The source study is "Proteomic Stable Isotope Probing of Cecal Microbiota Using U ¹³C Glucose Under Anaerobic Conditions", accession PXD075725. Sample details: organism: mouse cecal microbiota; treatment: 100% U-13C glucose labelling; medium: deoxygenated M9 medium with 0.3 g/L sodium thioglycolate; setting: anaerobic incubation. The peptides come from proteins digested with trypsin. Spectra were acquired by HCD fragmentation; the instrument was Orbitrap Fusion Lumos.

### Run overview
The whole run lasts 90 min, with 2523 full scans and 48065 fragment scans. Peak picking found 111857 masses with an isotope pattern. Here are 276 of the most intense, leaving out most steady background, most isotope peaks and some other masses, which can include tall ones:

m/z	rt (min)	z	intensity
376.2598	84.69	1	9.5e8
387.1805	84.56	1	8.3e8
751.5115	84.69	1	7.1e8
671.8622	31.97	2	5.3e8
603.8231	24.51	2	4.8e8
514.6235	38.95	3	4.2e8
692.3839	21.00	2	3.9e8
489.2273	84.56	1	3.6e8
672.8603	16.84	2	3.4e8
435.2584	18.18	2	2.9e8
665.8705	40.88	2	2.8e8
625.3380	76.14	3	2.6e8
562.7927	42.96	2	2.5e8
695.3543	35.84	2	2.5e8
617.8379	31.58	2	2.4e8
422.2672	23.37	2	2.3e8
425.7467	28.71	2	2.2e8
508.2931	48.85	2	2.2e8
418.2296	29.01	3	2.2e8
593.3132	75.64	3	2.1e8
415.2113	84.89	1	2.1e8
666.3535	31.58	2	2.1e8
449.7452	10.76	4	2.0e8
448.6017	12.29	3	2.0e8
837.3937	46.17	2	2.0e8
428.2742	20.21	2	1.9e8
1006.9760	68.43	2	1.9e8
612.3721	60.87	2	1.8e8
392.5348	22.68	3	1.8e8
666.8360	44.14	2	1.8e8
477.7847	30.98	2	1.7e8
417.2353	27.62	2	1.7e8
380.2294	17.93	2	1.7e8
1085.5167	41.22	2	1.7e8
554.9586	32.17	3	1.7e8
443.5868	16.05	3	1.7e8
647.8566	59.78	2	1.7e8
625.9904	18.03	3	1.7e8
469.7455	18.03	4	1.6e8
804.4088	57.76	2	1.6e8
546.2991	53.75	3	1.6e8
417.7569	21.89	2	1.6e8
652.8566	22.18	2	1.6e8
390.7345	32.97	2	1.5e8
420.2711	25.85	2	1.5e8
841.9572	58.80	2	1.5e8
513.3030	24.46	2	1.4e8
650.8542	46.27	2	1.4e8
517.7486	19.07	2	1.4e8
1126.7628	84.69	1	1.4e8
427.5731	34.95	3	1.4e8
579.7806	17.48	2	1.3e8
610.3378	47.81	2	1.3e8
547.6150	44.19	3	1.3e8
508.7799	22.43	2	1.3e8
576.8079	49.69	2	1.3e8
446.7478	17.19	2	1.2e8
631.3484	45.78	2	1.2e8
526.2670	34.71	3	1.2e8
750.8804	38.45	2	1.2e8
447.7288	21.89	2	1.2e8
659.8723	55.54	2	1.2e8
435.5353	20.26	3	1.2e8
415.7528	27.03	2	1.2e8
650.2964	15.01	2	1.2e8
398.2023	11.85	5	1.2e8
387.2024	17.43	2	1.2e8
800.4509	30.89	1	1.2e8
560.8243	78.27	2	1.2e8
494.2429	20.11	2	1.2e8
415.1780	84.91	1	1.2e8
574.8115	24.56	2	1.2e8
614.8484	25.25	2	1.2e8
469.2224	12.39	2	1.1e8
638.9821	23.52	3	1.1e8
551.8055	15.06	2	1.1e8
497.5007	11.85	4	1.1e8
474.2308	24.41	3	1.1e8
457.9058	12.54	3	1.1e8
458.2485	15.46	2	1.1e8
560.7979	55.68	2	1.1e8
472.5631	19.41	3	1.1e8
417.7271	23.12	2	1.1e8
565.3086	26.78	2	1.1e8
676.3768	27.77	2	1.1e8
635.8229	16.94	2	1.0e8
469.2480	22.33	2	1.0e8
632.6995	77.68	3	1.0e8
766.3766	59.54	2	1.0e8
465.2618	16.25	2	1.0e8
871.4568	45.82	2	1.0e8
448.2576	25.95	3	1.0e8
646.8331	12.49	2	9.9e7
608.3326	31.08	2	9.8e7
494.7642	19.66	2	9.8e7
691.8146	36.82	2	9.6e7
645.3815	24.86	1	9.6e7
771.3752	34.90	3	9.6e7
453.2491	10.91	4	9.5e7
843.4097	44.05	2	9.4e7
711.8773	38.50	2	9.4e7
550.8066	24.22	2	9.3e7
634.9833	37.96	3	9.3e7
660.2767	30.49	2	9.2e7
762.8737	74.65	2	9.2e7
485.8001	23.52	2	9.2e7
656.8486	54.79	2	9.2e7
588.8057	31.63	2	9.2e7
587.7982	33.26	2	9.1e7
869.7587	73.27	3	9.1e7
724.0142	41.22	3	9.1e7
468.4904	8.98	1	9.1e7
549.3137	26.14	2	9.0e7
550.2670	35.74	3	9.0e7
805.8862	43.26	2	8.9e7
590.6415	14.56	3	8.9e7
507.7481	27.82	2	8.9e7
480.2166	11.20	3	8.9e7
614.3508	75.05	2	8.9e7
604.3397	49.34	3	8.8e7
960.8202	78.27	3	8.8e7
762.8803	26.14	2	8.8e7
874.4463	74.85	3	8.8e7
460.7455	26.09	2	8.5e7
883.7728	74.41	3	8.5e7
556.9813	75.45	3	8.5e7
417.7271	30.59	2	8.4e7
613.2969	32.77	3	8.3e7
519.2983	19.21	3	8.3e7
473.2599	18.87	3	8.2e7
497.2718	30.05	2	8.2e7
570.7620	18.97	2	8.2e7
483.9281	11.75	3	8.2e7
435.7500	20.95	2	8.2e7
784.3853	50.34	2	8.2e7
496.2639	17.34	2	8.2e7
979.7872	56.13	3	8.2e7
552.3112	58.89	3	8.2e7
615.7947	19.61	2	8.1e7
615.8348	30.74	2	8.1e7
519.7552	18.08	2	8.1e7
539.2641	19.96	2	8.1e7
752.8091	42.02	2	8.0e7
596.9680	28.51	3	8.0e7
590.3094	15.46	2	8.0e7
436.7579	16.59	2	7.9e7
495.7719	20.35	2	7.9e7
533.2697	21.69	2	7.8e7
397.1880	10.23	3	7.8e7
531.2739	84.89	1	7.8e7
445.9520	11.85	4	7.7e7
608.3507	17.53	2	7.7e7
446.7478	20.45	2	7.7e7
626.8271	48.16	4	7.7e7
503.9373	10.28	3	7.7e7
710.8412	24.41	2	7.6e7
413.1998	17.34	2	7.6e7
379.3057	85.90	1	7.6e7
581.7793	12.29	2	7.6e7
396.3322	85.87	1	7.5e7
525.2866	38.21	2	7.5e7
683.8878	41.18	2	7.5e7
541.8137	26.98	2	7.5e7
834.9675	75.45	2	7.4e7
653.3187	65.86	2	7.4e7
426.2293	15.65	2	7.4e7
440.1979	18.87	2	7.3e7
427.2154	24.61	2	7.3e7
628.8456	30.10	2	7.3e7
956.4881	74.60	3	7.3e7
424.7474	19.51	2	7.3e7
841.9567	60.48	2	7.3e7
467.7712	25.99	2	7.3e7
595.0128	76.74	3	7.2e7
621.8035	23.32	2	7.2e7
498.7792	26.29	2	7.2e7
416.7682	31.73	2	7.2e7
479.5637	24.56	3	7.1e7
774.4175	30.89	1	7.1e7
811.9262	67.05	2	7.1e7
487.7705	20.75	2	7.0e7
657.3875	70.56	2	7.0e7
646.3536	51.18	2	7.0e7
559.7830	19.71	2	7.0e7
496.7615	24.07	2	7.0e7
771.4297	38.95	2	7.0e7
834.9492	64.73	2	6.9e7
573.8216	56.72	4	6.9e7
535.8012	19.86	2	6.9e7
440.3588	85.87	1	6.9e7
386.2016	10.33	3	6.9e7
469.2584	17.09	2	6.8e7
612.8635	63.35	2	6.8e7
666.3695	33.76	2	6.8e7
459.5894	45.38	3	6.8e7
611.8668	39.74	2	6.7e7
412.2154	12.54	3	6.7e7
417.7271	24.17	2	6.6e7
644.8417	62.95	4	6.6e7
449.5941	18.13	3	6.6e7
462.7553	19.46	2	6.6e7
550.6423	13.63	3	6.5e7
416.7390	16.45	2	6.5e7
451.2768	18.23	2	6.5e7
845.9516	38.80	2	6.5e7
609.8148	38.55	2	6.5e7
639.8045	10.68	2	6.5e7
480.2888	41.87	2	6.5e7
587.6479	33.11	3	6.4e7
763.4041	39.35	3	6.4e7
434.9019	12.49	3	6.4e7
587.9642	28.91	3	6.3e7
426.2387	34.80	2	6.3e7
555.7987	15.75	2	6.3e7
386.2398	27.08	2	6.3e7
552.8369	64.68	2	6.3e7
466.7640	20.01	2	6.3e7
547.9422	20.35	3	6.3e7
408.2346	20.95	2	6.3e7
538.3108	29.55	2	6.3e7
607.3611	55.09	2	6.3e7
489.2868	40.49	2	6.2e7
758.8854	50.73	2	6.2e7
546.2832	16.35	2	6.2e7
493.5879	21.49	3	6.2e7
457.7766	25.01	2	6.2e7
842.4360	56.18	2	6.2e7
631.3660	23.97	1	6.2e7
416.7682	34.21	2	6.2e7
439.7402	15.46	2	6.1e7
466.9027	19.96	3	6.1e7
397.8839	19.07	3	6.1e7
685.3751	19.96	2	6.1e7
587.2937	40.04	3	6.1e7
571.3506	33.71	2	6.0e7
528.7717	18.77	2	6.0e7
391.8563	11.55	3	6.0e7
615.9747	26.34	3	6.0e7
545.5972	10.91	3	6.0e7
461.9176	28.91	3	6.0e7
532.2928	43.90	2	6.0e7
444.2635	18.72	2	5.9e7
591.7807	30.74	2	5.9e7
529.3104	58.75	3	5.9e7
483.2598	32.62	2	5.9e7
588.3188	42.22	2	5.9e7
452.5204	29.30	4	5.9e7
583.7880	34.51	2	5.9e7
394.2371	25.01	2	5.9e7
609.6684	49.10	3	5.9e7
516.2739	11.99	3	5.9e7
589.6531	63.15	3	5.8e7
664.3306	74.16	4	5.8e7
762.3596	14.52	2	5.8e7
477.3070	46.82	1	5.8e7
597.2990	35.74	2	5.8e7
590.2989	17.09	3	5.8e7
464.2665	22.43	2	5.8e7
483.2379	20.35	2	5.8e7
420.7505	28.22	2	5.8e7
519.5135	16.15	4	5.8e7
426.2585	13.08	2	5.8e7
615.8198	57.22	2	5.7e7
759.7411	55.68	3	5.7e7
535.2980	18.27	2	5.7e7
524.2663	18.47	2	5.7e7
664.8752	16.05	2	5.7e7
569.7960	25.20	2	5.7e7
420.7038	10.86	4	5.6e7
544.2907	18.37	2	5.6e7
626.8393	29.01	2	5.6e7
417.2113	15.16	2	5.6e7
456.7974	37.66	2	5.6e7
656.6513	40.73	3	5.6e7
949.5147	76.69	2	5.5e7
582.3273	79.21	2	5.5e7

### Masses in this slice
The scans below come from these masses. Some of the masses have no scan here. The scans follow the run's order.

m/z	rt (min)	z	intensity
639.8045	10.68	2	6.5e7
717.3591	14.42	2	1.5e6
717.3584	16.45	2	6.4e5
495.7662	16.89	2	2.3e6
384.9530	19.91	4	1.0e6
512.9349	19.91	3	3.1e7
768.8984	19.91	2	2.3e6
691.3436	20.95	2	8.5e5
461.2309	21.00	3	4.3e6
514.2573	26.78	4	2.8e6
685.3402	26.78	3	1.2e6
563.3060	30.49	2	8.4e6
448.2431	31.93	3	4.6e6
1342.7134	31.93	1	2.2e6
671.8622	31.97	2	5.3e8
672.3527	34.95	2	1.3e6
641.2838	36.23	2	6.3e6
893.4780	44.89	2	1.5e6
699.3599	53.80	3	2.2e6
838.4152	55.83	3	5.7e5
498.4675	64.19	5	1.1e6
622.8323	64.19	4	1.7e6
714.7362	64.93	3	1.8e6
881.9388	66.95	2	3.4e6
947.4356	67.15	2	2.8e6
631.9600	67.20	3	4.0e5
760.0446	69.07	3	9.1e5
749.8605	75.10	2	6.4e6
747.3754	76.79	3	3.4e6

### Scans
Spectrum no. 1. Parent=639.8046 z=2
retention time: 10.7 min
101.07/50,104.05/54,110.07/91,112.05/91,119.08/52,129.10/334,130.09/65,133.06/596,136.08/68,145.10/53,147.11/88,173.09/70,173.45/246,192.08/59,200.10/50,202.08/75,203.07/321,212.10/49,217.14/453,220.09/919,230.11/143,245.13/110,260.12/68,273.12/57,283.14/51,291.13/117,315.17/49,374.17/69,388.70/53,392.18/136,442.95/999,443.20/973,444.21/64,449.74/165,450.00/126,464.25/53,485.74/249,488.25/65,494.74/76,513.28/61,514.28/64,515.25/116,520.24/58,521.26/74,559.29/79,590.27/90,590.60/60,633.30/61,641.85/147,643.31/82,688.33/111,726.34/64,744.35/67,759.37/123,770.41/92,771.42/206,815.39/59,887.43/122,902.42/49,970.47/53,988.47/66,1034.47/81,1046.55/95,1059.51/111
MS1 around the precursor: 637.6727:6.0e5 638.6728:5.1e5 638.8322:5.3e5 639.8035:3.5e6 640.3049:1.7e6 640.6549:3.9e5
Proposed peptide: MIKDAEAQTASN, probability 0.99
Annotation: 220.09 y2; 133.06 y1; 217.14 a2; 203.07 y2-17; 485.74 b9-18^2+; 230.11 internal-QT; 392.18 y4; 759.37 b7; 887.43 b8; 291.13 y3; 688.33 b6; 1059.51 b10; 245.13 b2; 1034.47 y10; 559.29 b5; 494.74 b9^2+; 202.08 y2-18; 521.26 b10-18^2+; 173.09 internal-TA; 374.17 y4-18; 260.12 internal-TAS; 988.47 b9; 488.25 b4; 444.21 b8^2+; 520.24 y5; 273.12 y3-18; 104.05 imm(M); 970.47 b9-18; 145.10 internal-TA-28; 101.07 imm(Q); 200.10 internal-AQ; 315.17 internal-KDA; 212.10 internal-QT-18

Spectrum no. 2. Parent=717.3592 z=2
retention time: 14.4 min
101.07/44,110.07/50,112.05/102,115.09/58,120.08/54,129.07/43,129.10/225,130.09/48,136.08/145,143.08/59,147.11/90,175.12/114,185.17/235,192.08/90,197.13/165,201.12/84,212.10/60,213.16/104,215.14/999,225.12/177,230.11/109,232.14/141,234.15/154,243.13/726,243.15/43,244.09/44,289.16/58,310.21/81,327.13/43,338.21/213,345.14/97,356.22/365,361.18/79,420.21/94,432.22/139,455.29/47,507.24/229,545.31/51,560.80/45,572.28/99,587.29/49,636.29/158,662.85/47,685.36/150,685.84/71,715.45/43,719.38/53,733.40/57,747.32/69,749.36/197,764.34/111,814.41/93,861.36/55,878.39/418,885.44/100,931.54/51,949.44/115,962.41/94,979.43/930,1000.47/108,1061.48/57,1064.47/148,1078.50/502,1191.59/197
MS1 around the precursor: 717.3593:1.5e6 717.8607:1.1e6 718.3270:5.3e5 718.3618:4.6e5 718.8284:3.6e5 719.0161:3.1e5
Proposed peptide: EIIVTNQESGESK, probability 0.99
Annotation: 215.14 a2; 979.43 y9; 243.13 b2; 1078.50 y10; 878.39 y8; 356.22 b3; 185.17 internal-IV-28; 507.24 y5; 129.10 y1-18; 338.21 b3-18; 1191.59 y11; 225.12 b2-18; 636.29 y6; 234.15 y2; 764.34 y7; 213.16 internal-IV; 345.14 internal-QES; 962.41 y9-17; 420.21 y4; 147.11 y1; 201.12 internal-VT; 747.32 y7-17; 1061.48 y10-17; 861.36 y8-17; 587.29 y11-18^2+; 130.09 y1-17; 455.29 b4; 101.07 imm(Q); 327.13 internal-QES-18

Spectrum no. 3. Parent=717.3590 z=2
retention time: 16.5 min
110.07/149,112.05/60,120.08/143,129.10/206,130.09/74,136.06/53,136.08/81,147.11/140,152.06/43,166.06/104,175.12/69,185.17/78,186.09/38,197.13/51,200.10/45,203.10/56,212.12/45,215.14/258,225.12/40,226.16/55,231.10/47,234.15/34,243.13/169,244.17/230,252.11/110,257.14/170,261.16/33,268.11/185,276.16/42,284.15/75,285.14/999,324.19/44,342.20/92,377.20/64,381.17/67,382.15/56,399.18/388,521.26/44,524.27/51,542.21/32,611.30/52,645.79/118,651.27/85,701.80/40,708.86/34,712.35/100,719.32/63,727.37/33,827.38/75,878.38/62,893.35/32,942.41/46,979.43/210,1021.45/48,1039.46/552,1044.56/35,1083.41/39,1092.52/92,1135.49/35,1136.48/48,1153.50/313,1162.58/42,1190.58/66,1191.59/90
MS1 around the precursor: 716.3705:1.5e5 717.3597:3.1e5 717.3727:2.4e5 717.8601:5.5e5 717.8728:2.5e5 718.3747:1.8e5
Proposed peptide: EIVITNQESGESK, probability 0.65; or EIIVTNQESGESK, probability 0.10
These differ by one swap of neighbours.
Annotation (first sequence): 215.14 a2; 979.43 y9; 129.10 y1-18; 243.13 b2; 147.11 y1; 342.20 b3; 1092.52 y10; 1191.59 y11; 130.09 y1-17; 878.38 y8; 324.19 b3-18; 225.12 b2-18; 234.15 y2

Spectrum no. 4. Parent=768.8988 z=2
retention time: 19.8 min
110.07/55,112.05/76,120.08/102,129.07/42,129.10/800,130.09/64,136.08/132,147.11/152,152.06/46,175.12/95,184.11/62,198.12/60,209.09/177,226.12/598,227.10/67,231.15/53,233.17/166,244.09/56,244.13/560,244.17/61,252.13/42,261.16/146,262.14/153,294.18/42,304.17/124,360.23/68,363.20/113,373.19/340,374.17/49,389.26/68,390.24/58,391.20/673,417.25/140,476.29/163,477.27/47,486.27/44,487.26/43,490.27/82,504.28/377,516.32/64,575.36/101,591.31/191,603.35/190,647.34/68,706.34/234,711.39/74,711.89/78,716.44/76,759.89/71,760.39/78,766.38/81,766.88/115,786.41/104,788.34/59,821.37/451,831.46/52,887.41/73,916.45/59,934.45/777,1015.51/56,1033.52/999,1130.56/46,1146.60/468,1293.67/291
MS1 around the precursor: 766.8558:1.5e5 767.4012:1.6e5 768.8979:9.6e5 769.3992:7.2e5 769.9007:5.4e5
Proposed peptide: DKFIVLDDNSKDK, probability 0.99
Annotation: 1033.52 y9; 129.10 y1-18; 934.45 y8; 391.20 b3; 226.12 b2-18; 244.13 b2; 1146.60 y10; 821.37 y7; 504.28 b4; 373.19 b3-18; 1293.67 y11; 706.34 y6; 591.31 y5; 603.35 b5; 233.17 internal-FI-28; 476.29 a4; 262.14 y2; 147.11 y1; 261.16 internal-FI; 363.20 a3; 120.08 imm(F); 575.36 a5; 711.89 y12^2+ isotope; 760.39 parent-17^2+; 716.44 b6; 711.39 y12^2+; 759.89 parent-18^2+; 647.34 y11^2+; 360.23 internal-FIV; 389.26 internal-KFI; 227.10 b2-17; 130.09 y1-17; 916.45 y8-18; 390.24 y3; 1015.51 y9-18; 831.46 b7; 374.17 b3-17; 477.27 y4; 486.27 b4-18; 487.26 b4-17

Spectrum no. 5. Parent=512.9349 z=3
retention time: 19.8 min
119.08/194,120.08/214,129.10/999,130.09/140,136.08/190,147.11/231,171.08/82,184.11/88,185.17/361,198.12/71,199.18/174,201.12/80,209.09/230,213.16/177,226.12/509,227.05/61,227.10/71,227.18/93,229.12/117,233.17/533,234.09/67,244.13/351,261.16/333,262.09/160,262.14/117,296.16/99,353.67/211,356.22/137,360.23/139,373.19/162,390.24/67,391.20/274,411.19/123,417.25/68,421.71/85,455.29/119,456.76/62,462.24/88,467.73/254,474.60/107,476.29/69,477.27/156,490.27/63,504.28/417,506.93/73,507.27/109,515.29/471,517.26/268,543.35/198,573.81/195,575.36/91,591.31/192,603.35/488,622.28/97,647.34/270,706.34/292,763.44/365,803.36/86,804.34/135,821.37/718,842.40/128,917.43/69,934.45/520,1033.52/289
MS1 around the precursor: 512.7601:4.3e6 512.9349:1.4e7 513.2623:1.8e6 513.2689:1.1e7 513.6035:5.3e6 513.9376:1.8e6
The same neutral mass as scan 4, in a different charge state and at about the same time. The peaks in common include scan 4's y3, y4, y5, y6, y7, y8, y9 and y11^2+.
Proposed peptide: DKFIVLDDNSKDK, probability 0.99
Annotation: 129.10 y1-18; 821.37 y7; 233.17 internal-FI-28; 934.45 y8; 226.12 b2-18; 603.35 b5; 504.28 b4; 185.17 internal-IV-28; 244.13 b2; 261.16 internal-FI; 706.34 y6; 1033.52 y9; 391.20 b3; 647.34 y11^2+; 517.26 y9^2+; 467.73 y8^2+; 147.11 y1; 120.08 imm(F); 353.67 y6^2+; 573.81 y10^2+; 591.31 y5; 213.16 internal-IV; 373.19 b3-18; 477.27 y4; 130.09 y1-17; 360.23 internal-FIV; 804.34 y7-17; 411.19 y7^2+; 262.14 y2; 229.12 internal-LD; 507.27 parent-17^3+; 474.60 y12^3+; 296.16 y5^2+; 575.36 a5; 803.36 y7-18; 201.12 internal-LD-28; 506.93 parent-18^3+; 227.10 b2-17; 917.43 y8-17; 476.29 a4; 390.24 y3

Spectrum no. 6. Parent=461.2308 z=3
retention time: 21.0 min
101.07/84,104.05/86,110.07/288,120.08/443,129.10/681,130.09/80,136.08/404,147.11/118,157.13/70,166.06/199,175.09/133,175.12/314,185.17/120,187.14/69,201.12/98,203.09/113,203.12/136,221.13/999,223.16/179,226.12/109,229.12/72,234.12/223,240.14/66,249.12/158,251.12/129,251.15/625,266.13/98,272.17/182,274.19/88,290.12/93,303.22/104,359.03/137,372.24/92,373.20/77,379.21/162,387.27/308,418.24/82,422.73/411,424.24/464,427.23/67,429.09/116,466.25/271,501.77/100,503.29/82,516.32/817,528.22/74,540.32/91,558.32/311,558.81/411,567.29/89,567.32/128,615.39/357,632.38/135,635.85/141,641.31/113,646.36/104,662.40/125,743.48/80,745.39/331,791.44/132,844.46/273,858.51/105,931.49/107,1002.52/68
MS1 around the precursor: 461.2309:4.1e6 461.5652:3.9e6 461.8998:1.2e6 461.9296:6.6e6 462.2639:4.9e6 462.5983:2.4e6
Proposed peptide: TFMASPDTIDRK, probability 0.99
Annotation: 221.13 a2; 129.10 y1-18; 120.08 imm(F); 422.73 y7^2+; 844.46 y7; 466.25 y8^2+; 249.12 b2; 632.38 y5; 147.11 y1; 931.49 y8; 303.22 y2; 501.77 y9^2+; 290.12 internal-MAS; 567.29 y10^2+; 104.05 imm(M); 418.24 y3; 130.09 y1-17; 1002.52 y9

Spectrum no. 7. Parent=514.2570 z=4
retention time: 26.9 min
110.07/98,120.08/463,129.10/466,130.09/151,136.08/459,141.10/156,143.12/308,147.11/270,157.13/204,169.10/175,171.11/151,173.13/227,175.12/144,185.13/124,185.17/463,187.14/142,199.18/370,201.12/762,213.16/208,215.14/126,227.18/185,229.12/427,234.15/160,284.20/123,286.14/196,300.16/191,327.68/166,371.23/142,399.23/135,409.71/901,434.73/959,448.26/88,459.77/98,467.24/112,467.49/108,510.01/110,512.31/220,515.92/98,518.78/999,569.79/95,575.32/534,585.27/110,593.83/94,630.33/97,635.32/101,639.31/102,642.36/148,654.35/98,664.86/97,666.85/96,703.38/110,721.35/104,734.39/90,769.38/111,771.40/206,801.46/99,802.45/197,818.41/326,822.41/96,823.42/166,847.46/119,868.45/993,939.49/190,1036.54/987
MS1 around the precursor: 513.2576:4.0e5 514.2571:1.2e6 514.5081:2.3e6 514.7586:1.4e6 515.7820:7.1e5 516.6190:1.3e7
Proposed peptide: TSHEVDKIEVFDTDKYK, probability 0.90
Annotation: 129.10 y1-18; 120.08 imm(F); 136.08 imm(Y); 147.11 y1; 327.68 y5^2+; 130.09 y1-17; 467.24 y15^4+; 769.38 y6; 510.01 parent-17^4+; 467.49 y15^4+ isotope; 654.35 y5; 110.07 imm(H); 569.79 b10^2+

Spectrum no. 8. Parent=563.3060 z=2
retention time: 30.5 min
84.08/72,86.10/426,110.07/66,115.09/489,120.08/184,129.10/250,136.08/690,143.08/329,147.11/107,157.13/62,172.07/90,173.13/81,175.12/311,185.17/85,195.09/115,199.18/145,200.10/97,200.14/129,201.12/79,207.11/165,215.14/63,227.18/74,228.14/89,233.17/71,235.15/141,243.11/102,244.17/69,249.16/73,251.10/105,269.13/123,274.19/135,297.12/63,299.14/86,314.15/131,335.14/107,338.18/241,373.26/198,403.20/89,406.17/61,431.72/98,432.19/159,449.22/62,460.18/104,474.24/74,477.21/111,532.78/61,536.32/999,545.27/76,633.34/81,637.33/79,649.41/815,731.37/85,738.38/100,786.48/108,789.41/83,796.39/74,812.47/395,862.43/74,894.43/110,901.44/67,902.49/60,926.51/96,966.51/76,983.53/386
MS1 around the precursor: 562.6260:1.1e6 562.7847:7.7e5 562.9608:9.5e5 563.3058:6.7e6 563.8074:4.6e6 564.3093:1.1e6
Proposed peptide: AAGNYIYVVR, probability 0.99
Annotation: 536.32 y4; 649.41 y5; 136.08 imm(Y); 115.09 a2; 86.10 imm(L/I); 812.47 y6; 983.53 y8; 143.08 b2; 175.12 y1; 373.26 y3; 274.19 y2; 314.15 b4; 477.21 b5; 335.14 internal-GNY; 460.18 b5-17; 243.11 internal-AGN; 200.10 b3; 926.51 y7; 172.07 internal-GN; 966.51 y8-17; 297.12 b4-17; 449.22 a5; 406.17 internal-AGNY

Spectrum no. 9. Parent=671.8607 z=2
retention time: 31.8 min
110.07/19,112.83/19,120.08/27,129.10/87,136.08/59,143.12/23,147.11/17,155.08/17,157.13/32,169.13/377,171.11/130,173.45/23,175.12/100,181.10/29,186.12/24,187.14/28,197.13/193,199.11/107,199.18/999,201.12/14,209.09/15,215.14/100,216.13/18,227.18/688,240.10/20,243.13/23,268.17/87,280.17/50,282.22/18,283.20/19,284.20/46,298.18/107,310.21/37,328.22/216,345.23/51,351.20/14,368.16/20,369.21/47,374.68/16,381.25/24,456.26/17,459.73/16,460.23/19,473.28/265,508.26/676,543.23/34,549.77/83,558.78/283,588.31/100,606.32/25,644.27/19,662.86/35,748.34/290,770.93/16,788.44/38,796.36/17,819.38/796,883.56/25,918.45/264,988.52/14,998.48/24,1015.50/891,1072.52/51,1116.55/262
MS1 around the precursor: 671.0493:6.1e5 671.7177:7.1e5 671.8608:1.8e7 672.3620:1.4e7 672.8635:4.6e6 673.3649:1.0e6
Proposed peptide: LITPVAC[Carbamidomethyl]DQGLR, probability 0.99
Annotation: 199.18 a2; 1015.50 y9; 819.38 y7; 227.18 b2; 508.26 y9^2+; 169.13 internal-PV-28; 748.34 y6; 558.78 y10^2+; 473.28 y4; 918.45 y8; 1116.55 y10; 328.22 b3; 197.13 internal-PV; 171.11 internal-VA; 298.18 internal-TPV; 199.11 internal-TP; 175.12 y1; 215.14 internal-IT; 588.31 y5; 268.17 internal-PVA; 549.77 y10-18^2+; 345.23 y3; 280.17 internal-TPV-18; 369.21 internal-TPVA; 310.21 b3-18; 662.86 parent-18^2+; 543.23 internal-PVAC[Carbamidomethyl]D; 181.10 internal-TP-18; 187.14 internal-IT-28; 606.32 y11-18^2+; 143.12 internal-VA-28; 460.23 y8^2+ isotope; 456.26 y4-17; 459.73 y8^2+; 374.68 y6^2+

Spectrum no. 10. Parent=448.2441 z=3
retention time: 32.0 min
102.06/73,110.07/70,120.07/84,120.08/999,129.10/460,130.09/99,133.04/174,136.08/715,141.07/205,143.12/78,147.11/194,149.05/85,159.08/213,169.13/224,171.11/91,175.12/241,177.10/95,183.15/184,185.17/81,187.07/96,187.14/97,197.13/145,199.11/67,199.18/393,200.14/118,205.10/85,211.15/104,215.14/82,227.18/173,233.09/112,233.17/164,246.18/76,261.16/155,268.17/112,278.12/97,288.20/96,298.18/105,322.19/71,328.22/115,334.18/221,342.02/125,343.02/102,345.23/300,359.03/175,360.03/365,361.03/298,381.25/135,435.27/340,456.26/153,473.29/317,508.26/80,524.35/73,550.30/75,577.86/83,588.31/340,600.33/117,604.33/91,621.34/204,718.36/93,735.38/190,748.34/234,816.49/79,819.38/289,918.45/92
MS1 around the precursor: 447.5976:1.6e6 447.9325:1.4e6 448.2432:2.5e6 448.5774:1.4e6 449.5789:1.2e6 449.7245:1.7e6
The same neutral mass as scan 9, at another charge and at about the same time. Shared peaks include that scan's y1, y3, y4, y5, y6, y7, y8 and y9^2+.
Proposed peptide: LITPVAC[Carbamidomethyl]DQGLR, probability 0.99
Annotation: 199.18 a2; 588.31 y5; 473.29 y4; 345.23 y3; 819.38 y7; 175.12 y1; 748.34 y6; 133.04 imm(C(cam)); 227.18 b2; 456.26 y4-17; 328.22 b3; 268.17 internal-PVA; 298.18 internal-TPV; 288.20 y2; 918.45 y8; 508.26 y9^2+; 524.35 b5

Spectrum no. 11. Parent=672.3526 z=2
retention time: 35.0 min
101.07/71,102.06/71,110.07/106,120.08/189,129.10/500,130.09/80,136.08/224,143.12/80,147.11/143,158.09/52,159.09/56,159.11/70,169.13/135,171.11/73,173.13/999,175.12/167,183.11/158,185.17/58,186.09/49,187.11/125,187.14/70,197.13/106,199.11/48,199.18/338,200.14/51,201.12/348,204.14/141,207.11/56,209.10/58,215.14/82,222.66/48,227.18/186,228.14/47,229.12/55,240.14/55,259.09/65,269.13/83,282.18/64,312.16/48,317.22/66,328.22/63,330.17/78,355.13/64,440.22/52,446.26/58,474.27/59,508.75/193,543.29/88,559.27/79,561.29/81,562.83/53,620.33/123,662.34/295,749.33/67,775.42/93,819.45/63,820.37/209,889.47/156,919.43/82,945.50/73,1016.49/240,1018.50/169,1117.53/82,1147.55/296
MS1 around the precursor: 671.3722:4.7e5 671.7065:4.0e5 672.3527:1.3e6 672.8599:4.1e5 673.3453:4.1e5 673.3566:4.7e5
Compared with scan 10, this peptide measures about 0.98 Da heavier. Recurring here: scan 10's b2, b3 and y1. Shifted by that mass, divided by the ion's charge: that scan's y4 to 474.27, y6 to 749.33, y7 to 820.37, y8 to 919.43, y9^2+ to 508.75.
Proposed peptide: LITPVAC[Carbamidomethyl]DQ[Deamidated]GLR, probability 0.95
Annotation: 199.18 a2; 1016.49 y9; 820.37 y7; 508.75 y9^2+; 227.18 b2; 175.12 y1; 919.43 y8; 1117.53 y10; 559.27 y10^2+; 749.33 y6; 328.22 b3; 474.27 y4; 158.09 y1-17

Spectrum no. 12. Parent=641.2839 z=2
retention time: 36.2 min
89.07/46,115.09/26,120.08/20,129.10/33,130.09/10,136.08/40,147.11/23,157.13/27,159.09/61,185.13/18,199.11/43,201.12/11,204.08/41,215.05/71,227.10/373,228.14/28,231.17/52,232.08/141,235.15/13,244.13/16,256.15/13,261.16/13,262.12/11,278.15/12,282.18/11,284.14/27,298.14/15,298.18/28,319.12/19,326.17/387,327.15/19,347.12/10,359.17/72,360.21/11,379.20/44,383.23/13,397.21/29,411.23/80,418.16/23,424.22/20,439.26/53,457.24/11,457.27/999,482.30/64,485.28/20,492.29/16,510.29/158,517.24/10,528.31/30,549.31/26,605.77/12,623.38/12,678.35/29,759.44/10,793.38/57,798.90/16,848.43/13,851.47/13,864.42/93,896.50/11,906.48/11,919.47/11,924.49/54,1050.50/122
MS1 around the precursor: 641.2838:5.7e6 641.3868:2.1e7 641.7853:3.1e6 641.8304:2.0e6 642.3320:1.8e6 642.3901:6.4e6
Proposed peptide: AC[Carbamidomethyl]WADEGITMK, probability 0.99
Annotation: 232.08 b2; 1050.50 y9; 864.42 y8; 159.09 imm(W); 793.38 y7; 379.20 y3; 204.08 a2; 129.10 y1-18; 678.35 y6; 549.31 y5; 418.16 b3; 147.11 y1; 492.29 y4; 278.15 y2; 605.77 y10^2+; 130.09 y1-17; 517.24 y9-17^2+

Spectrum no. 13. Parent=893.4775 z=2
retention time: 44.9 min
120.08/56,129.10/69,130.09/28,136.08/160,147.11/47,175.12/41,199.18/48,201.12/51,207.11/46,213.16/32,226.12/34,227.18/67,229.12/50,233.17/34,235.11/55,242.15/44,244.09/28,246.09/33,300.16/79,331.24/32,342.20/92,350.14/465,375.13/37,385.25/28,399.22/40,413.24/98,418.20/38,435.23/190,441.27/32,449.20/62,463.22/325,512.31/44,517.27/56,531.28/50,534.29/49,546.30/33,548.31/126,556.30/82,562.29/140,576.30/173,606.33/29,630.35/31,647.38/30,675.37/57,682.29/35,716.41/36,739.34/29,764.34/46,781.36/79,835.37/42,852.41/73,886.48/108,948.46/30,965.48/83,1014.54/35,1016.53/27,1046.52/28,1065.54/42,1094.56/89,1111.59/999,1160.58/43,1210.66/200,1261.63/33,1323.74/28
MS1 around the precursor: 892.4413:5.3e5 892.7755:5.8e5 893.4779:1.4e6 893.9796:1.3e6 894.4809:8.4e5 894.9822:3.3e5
Proposed peptide: YADLIVPQGGNNNVAIK, probability 0.99
Annotation: 1111.59 y11; 350.14 b3; 463.22 b4; 1210.66 y12; 435.23 y9-17^2+; 576.30 b5; 136.08 imm(Y); 548.31 a5; 886.48 y9; 413.24 internal-ADLI; 342.20 internal-DLI; 1094.56 y11-17; 556.30 y11^2+; 300.16 internal-ADL; 129.10 y1-18; 227.18 internal-LI; 675.37 b6; 235.11 b2; 201.12 internal-DL-28; 229.12 internal-DL; 199.18 internal-LI-28; 147.11 y1; 207.11 a2; 1014.54 b10; 226.12 internal-PQ; 213.16 internal-IV; 331.24 y3; 441.27 internal-DLIV; 647.38 a6; 130.09 y1-17; 1323.74 y13

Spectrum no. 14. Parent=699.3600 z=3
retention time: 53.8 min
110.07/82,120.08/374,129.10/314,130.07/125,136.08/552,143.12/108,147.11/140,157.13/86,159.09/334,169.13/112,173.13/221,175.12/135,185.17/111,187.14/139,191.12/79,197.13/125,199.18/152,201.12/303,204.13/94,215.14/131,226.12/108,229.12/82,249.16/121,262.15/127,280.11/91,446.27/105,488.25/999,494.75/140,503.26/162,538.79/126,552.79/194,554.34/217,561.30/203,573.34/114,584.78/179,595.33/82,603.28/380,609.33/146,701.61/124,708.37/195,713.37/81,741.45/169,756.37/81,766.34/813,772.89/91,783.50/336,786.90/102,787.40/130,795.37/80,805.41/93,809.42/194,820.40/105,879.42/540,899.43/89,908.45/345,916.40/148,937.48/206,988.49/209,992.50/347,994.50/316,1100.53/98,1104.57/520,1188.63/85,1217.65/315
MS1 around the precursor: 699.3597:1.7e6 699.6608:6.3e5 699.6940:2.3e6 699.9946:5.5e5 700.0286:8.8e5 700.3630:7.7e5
Proposed peptide: LSESPSHGLPVILYDPESR, probability 0.99
Annotation: 488.25 y4; 766.34 y6; 136.08 imm(Y); 879.42 y7; 1104.57 b11; 603.28 y5; 992.50 y8; 908.45 b9; 1217.65 b12; 201.12 b2; 173.13 a2; 552.79 b11^2+; 503.26 b10^2+; 609.33 b12^2+; 175.12 y1; 262.15 y2; 197.13 internal-PV; 169.13 internal-PV-28; 1188.63 y10; 110.07 imm(H); 795.37 b8

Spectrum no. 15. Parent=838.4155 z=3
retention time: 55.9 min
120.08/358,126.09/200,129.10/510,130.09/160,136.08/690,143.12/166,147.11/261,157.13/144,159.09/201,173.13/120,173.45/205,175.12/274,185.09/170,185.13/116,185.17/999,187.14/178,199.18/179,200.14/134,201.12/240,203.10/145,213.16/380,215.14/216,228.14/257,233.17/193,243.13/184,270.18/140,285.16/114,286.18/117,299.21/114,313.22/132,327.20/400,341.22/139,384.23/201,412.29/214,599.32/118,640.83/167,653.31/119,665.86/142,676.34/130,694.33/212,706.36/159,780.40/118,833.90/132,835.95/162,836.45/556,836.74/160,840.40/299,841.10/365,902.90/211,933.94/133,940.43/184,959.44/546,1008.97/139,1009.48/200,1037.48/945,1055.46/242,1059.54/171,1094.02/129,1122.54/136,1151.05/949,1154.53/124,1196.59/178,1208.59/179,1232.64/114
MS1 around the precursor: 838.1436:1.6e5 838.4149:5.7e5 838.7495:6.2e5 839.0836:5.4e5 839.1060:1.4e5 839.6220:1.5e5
Proposed peptide: VLGGIGVIETEQYVDC[Carbamidomethyl]GEYQKR, probability 0.99
Annotation: 185.17 a2; 1151.05 y20^2+; 1037.48 y17^2+; 136.08 imm(Y); 959.44 y15^2+; 327.20 b4; 213.16 b2; 175.12 y1; 228.14 internal-LGG; 1055.46 y8; 215.14 internal-IE-28; 902.90 y14^2+; 1009.48 y16^2+ isotope; 940.43 y7; 243.13 internal-IE; 270.18 b3; 341.22 internal-LGGI; 1008.97 y16^2+; 1122.54 y19^2+; 1094.02 y18^2+; 1154.53 y9; 780.40 y6; 299.21 a4; 285.16 internal-GGIG

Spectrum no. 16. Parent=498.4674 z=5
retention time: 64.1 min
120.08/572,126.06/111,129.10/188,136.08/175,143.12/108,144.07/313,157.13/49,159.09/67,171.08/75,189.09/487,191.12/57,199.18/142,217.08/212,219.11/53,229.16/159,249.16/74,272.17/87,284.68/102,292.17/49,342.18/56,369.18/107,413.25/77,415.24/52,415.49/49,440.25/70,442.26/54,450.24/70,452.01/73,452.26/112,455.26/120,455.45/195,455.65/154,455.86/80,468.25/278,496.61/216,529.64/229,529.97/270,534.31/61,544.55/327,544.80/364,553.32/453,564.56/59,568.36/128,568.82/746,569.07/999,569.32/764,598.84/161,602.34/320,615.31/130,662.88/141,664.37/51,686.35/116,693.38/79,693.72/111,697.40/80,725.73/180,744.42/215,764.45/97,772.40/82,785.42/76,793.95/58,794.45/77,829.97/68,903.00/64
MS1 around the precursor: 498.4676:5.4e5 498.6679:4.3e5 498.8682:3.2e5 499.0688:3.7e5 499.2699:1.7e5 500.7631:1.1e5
Proposed peptide: DTPPSSIFAVYKELEKDAPKPR, probability 0.60
Annotation: 120.08 imm(F); 189.09 a2; 217.08 b2; 455.45 y20^5+ isotope; 725.73 y19^3+; 136.08 imm(Y); 455.65 y20^5+ 2nd isotope; 568.36 y5; 455.26 y20^5+; 693.72 y18^3+ isotope; 284.68 y5^2+; 272.17 y2; 455.86 y20^5+ 3rd isotope; 693.38 y18^3+; 794.45 y7-17; 249.16 y4^2+; 664.37 y17^3+

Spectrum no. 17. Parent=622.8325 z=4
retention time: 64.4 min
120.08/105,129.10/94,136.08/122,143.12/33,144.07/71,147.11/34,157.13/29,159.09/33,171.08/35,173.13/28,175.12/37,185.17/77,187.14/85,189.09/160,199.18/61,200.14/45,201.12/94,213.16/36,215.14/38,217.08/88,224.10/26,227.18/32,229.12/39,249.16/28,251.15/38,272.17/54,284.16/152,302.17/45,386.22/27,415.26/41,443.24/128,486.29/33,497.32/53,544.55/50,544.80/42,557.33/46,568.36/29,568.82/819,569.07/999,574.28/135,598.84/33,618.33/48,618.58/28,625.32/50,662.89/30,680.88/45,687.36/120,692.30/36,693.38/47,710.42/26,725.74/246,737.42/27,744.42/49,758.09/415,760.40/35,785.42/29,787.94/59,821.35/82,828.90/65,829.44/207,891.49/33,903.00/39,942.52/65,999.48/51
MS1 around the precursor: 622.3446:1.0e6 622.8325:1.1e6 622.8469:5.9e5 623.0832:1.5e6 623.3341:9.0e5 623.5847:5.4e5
Proposed peptide: DTPPSSIFAVYKELEKDAPKPR, probability 0.75
Annotation: 569.07 y20^4+ isotope; 568.82 y20^4+; 758.09 y20^3+; 725.74 y19^3+; 189.09 a2; 136.08 imm(Y); 120.08 imm(F); 217.08 b2; 272.17 y2; 497.32 y4; 544.55 y19^4+; 618.33 parent-18^4+; 693.38 y18^3+; 544.80 y19^4+ isotope; 175.12 y1; 568.36 y5; 249.16 y4^2+; 618.58 parent-17^4+

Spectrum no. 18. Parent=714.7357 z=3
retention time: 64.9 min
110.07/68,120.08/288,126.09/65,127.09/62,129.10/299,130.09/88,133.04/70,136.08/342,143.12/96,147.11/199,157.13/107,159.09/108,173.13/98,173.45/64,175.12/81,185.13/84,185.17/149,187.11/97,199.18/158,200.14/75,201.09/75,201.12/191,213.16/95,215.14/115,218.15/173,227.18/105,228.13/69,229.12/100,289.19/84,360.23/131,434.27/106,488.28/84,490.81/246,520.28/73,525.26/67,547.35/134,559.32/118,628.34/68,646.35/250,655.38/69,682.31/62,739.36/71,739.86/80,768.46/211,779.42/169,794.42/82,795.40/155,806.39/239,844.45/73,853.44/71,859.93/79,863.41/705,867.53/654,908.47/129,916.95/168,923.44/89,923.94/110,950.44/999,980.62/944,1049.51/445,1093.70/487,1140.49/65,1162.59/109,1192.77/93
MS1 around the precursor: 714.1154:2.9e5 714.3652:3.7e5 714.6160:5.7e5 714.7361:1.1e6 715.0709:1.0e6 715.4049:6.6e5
Proposed peptide: unassigned

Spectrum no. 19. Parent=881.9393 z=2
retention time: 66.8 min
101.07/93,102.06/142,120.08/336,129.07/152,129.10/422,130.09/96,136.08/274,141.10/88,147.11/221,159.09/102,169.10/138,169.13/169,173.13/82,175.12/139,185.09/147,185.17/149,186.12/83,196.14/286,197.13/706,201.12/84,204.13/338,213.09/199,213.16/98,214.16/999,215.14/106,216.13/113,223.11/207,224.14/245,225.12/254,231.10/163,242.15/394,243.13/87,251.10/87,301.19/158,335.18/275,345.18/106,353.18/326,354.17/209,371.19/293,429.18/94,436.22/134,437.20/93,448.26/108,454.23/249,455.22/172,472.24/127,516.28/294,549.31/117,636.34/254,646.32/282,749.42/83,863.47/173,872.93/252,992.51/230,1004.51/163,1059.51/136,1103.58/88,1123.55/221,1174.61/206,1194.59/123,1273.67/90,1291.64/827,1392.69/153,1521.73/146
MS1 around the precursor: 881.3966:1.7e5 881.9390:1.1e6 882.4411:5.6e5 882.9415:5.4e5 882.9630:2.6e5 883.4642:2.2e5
Proposed peptide: QIETPAMENLSTLMGK, probability 0.99
Annotation: 214.16 a2; 1291.64 y12; 197.13 internal-TL-18; 129.10 y1-18; 242.15 b2; 204.13 y2; 353.18 b3-18; 371.19 b3; 646.32 y12^2+; 335.18 y3; 636.34 y6; 225.12 b2-17; 872.93 parent-18^2+; 454.23 b4-18; 224.14 b2-18; 992.51 y9; 1123.55 y10; 147.11 y1; 354.17 b3-17; 213.09 internal-ET-18; 863.47 y8; 455.22 b4-17; 231.10 internal-ET; 1392.69 y13; 1521.73 y14; 102.06 imm(E); 169.10 internal-PA; 472.24 b4; 1194.59 y11; 549.31 y5; 448.26 y4; 215.14 internal-TL; 130.09 y1-17; 429.18 internal-PAME; 101.07 a1; 141.10 internal-PA-28; 243.13 internal-IE; 201.12 internal-LS; 749.42 y7; 186.12 y2-18; 173.13 internal-LS-28

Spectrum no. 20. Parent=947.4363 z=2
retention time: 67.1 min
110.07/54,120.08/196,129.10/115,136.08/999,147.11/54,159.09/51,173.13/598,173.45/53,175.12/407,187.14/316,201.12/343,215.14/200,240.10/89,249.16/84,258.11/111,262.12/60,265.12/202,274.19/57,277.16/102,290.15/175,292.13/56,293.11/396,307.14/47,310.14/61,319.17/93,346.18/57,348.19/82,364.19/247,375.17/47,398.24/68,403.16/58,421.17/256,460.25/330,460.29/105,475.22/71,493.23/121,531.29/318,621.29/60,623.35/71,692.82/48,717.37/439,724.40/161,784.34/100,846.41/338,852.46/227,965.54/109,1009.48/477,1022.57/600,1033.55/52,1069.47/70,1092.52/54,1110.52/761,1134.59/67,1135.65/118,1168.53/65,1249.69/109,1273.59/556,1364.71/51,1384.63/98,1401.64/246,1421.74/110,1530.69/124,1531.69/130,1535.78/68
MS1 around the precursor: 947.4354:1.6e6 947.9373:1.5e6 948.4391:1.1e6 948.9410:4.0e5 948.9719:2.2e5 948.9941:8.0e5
Proposed peptide: SLYEQYTYEWAGIDR, probability 0.99
Annotation: 136.08 imm(Y); 1110.52 y9; 173.13 a2; 1273.59 y10; 1009.48 y8; 717.37 y6; 175.12 y1; 293.11 internal-YE; 201.12 b2; 846.41 y7; 460.25 y4; 531.29 y5; 421.17 internal-YEQ; 364.19 b3; 1401.64 y11; 265.12 internal-YT; 290.15 y2; 1531.69 y12 isotope; 1530.69 y12; 493.23 b4; 258.11 internal-EQ; 277.16 internal-LY; 1384.63 y11-17; 240.10 internal-EQ-18; 249.16 internal-LY-28; 475.22 b4-18; 621.29 b5; 403.16 internal-YEQ-18; 346.18 b3-18; 292.13 internal-QY; 159.09 imm(W)

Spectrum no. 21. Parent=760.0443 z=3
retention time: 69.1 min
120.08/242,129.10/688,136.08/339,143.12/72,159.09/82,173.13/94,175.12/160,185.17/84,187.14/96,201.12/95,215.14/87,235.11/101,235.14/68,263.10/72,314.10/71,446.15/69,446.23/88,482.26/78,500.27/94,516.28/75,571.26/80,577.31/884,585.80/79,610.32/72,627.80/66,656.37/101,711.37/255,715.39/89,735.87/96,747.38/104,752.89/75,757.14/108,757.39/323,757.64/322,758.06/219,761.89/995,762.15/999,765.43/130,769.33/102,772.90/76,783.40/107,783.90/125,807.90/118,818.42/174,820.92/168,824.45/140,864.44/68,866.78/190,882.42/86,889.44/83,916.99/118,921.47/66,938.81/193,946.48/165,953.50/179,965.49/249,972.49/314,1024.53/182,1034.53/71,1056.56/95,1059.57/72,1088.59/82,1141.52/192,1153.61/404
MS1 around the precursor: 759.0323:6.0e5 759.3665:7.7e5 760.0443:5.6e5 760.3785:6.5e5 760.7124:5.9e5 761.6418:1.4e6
Proposed peptide: DSENPLRAEEIAEITQFTSK, probability 0.90
Annotation: 129.10 y1-18; 711.37 y6; 120.08 imm(F); 1141.52 b10; 1024.53 y9; 953.50 y8; 824.45 y7; 916.99 y16^2+; 571.26 b10^2+; 482.26 y4; 610.32 y5; 314.10 b3-18; 446.15 b4; 627.80 b11^2+

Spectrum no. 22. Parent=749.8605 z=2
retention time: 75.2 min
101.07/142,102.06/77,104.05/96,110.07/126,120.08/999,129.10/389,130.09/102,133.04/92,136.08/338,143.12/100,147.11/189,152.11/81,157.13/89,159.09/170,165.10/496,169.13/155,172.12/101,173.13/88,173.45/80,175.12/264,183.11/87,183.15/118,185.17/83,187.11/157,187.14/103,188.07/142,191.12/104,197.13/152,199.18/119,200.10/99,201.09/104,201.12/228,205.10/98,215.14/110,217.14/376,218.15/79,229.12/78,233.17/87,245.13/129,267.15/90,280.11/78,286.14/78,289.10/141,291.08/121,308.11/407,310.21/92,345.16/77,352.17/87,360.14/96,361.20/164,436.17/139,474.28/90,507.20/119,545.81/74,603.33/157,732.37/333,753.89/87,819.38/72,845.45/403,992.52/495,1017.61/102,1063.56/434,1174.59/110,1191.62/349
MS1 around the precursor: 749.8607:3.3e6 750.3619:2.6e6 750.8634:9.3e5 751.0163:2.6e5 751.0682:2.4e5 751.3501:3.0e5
Proposed peptide: FC[Carbamidomethyl]QAFIEELWR, probability 0.99
Annotation: 120.08 imm(F); 992.52 y7; 1063.56 y8; 308.11 b2; 845.45 y6; 1191.62 y9; 732.37 y5; 175.12 y1; 159.09 imm(W); 361.20 y2; 603.33 y4; 101.07 imm(Q); 289.10 internal-C[Carbamidomethyl]Q; 436.17 b3; 507.20 b4; 1174.59 y9-17; 200.10 internal-QA; 360.14 internal-C[Carbamidomethyl]QA; 133.04 imm(C(cam)); 474.28 y3; 280.11 a2; 102.06 imm(E)

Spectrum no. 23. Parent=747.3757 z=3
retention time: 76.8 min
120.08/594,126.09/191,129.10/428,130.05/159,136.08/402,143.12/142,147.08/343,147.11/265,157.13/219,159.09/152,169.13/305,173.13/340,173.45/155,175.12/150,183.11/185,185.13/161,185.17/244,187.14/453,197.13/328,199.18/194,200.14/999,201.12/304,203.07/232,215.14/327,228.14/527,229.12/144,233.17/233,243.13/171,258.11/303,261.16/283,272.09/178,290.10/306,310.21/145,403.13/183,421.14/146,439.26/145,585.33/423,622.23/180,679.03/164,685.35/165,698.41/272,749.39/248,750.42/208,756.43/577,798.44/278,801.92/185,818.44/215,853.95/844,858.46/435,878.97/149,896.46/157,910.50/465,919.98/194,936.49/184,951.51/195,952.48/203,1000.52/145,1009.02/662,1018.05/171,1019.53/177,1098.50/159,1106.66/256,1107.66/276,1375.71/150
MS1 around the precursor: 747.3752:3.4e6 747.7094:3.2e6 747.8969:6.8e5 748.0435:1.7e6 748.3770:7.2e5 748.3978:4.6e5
Proposed peptide: SDSMIANFETALEKDGVALTK, probability 0.90
Annotation: 853.95 y16^2+; 120.08 imm(F); 228.14 internal-GVA; 910.50 y17^2+; 129.10 y1-18; 290.10 b3; 147.11 y1; 203.07 b2; 818.44 y15^2+; 403.13 b4-18; 272.09 b3-18; 1019.53 y19^2+; 421.14 b4

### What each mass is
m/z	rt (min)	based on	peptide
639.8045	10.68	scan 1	MIKDAEAQTASN
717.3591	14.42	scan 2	EIIVTNQESGESK
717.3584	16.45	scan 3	EIVITNQESGESK (uncertain)
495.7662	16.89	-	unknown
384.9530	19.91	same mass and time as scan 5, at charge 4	DKFIVLDDNSKDK
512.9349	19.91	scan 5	DKFIVLDDNSKDK
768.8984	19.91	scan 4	DKFIVLDDNSKDK
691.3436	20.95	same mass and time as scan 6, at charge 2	TFMASPDTIDRK
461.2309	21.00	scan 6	TFMASPDTIDRK
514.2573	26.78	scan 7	TSHEVDKIEVFDTDKYK
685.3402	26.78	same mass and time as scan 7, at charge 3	TSHEVDKIEVFDTDKYK
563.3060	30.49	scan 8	AAGNYIYVVR
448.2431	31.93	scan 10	LITPVAC[Carbamidomethyl]DQGLR
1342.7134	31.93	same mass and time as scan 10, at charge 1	LITPVAC[Carbamidomethyl]DQGLR
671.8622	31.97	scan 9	LITPVAC[Carbamidomethyl]DQGLR
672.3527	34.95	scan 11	LITPVAC[Carbamidomethyl]DQ[Deamidated]GLR
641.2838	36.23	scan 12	AC[Carbamidomethyl]WADEGITMK
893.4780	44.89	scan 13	YADLIVPQGGNNNVAIK
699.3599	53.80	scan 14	LSESPSHGLPVILYDPESR
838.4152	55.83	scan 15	VLGGIGVIETEQYVDC[Carbamidomethyl]GEYQKR
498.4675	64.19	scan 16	DTPPSSIFAVYKELEKDAPKPR (uncertain)
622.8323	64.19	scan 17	DTPPSSIFAVYKELEKDAPKPR (uncertain)
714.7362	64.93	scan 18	unknown
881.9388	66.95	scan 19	QIETPAMENLSTLMGK
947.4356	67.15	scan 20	SLYEQYTYEWAGIDR
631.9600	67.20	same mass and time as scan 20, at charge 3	SLYEQYTYEWAGIDR
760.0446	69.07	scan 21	DSENPLRAEEIAEITQFTSK
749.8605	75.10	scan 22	FC[Carbamidomethyl]QAFIEELWR
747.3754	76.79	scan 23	SDSMIANFETALEKDGVALTK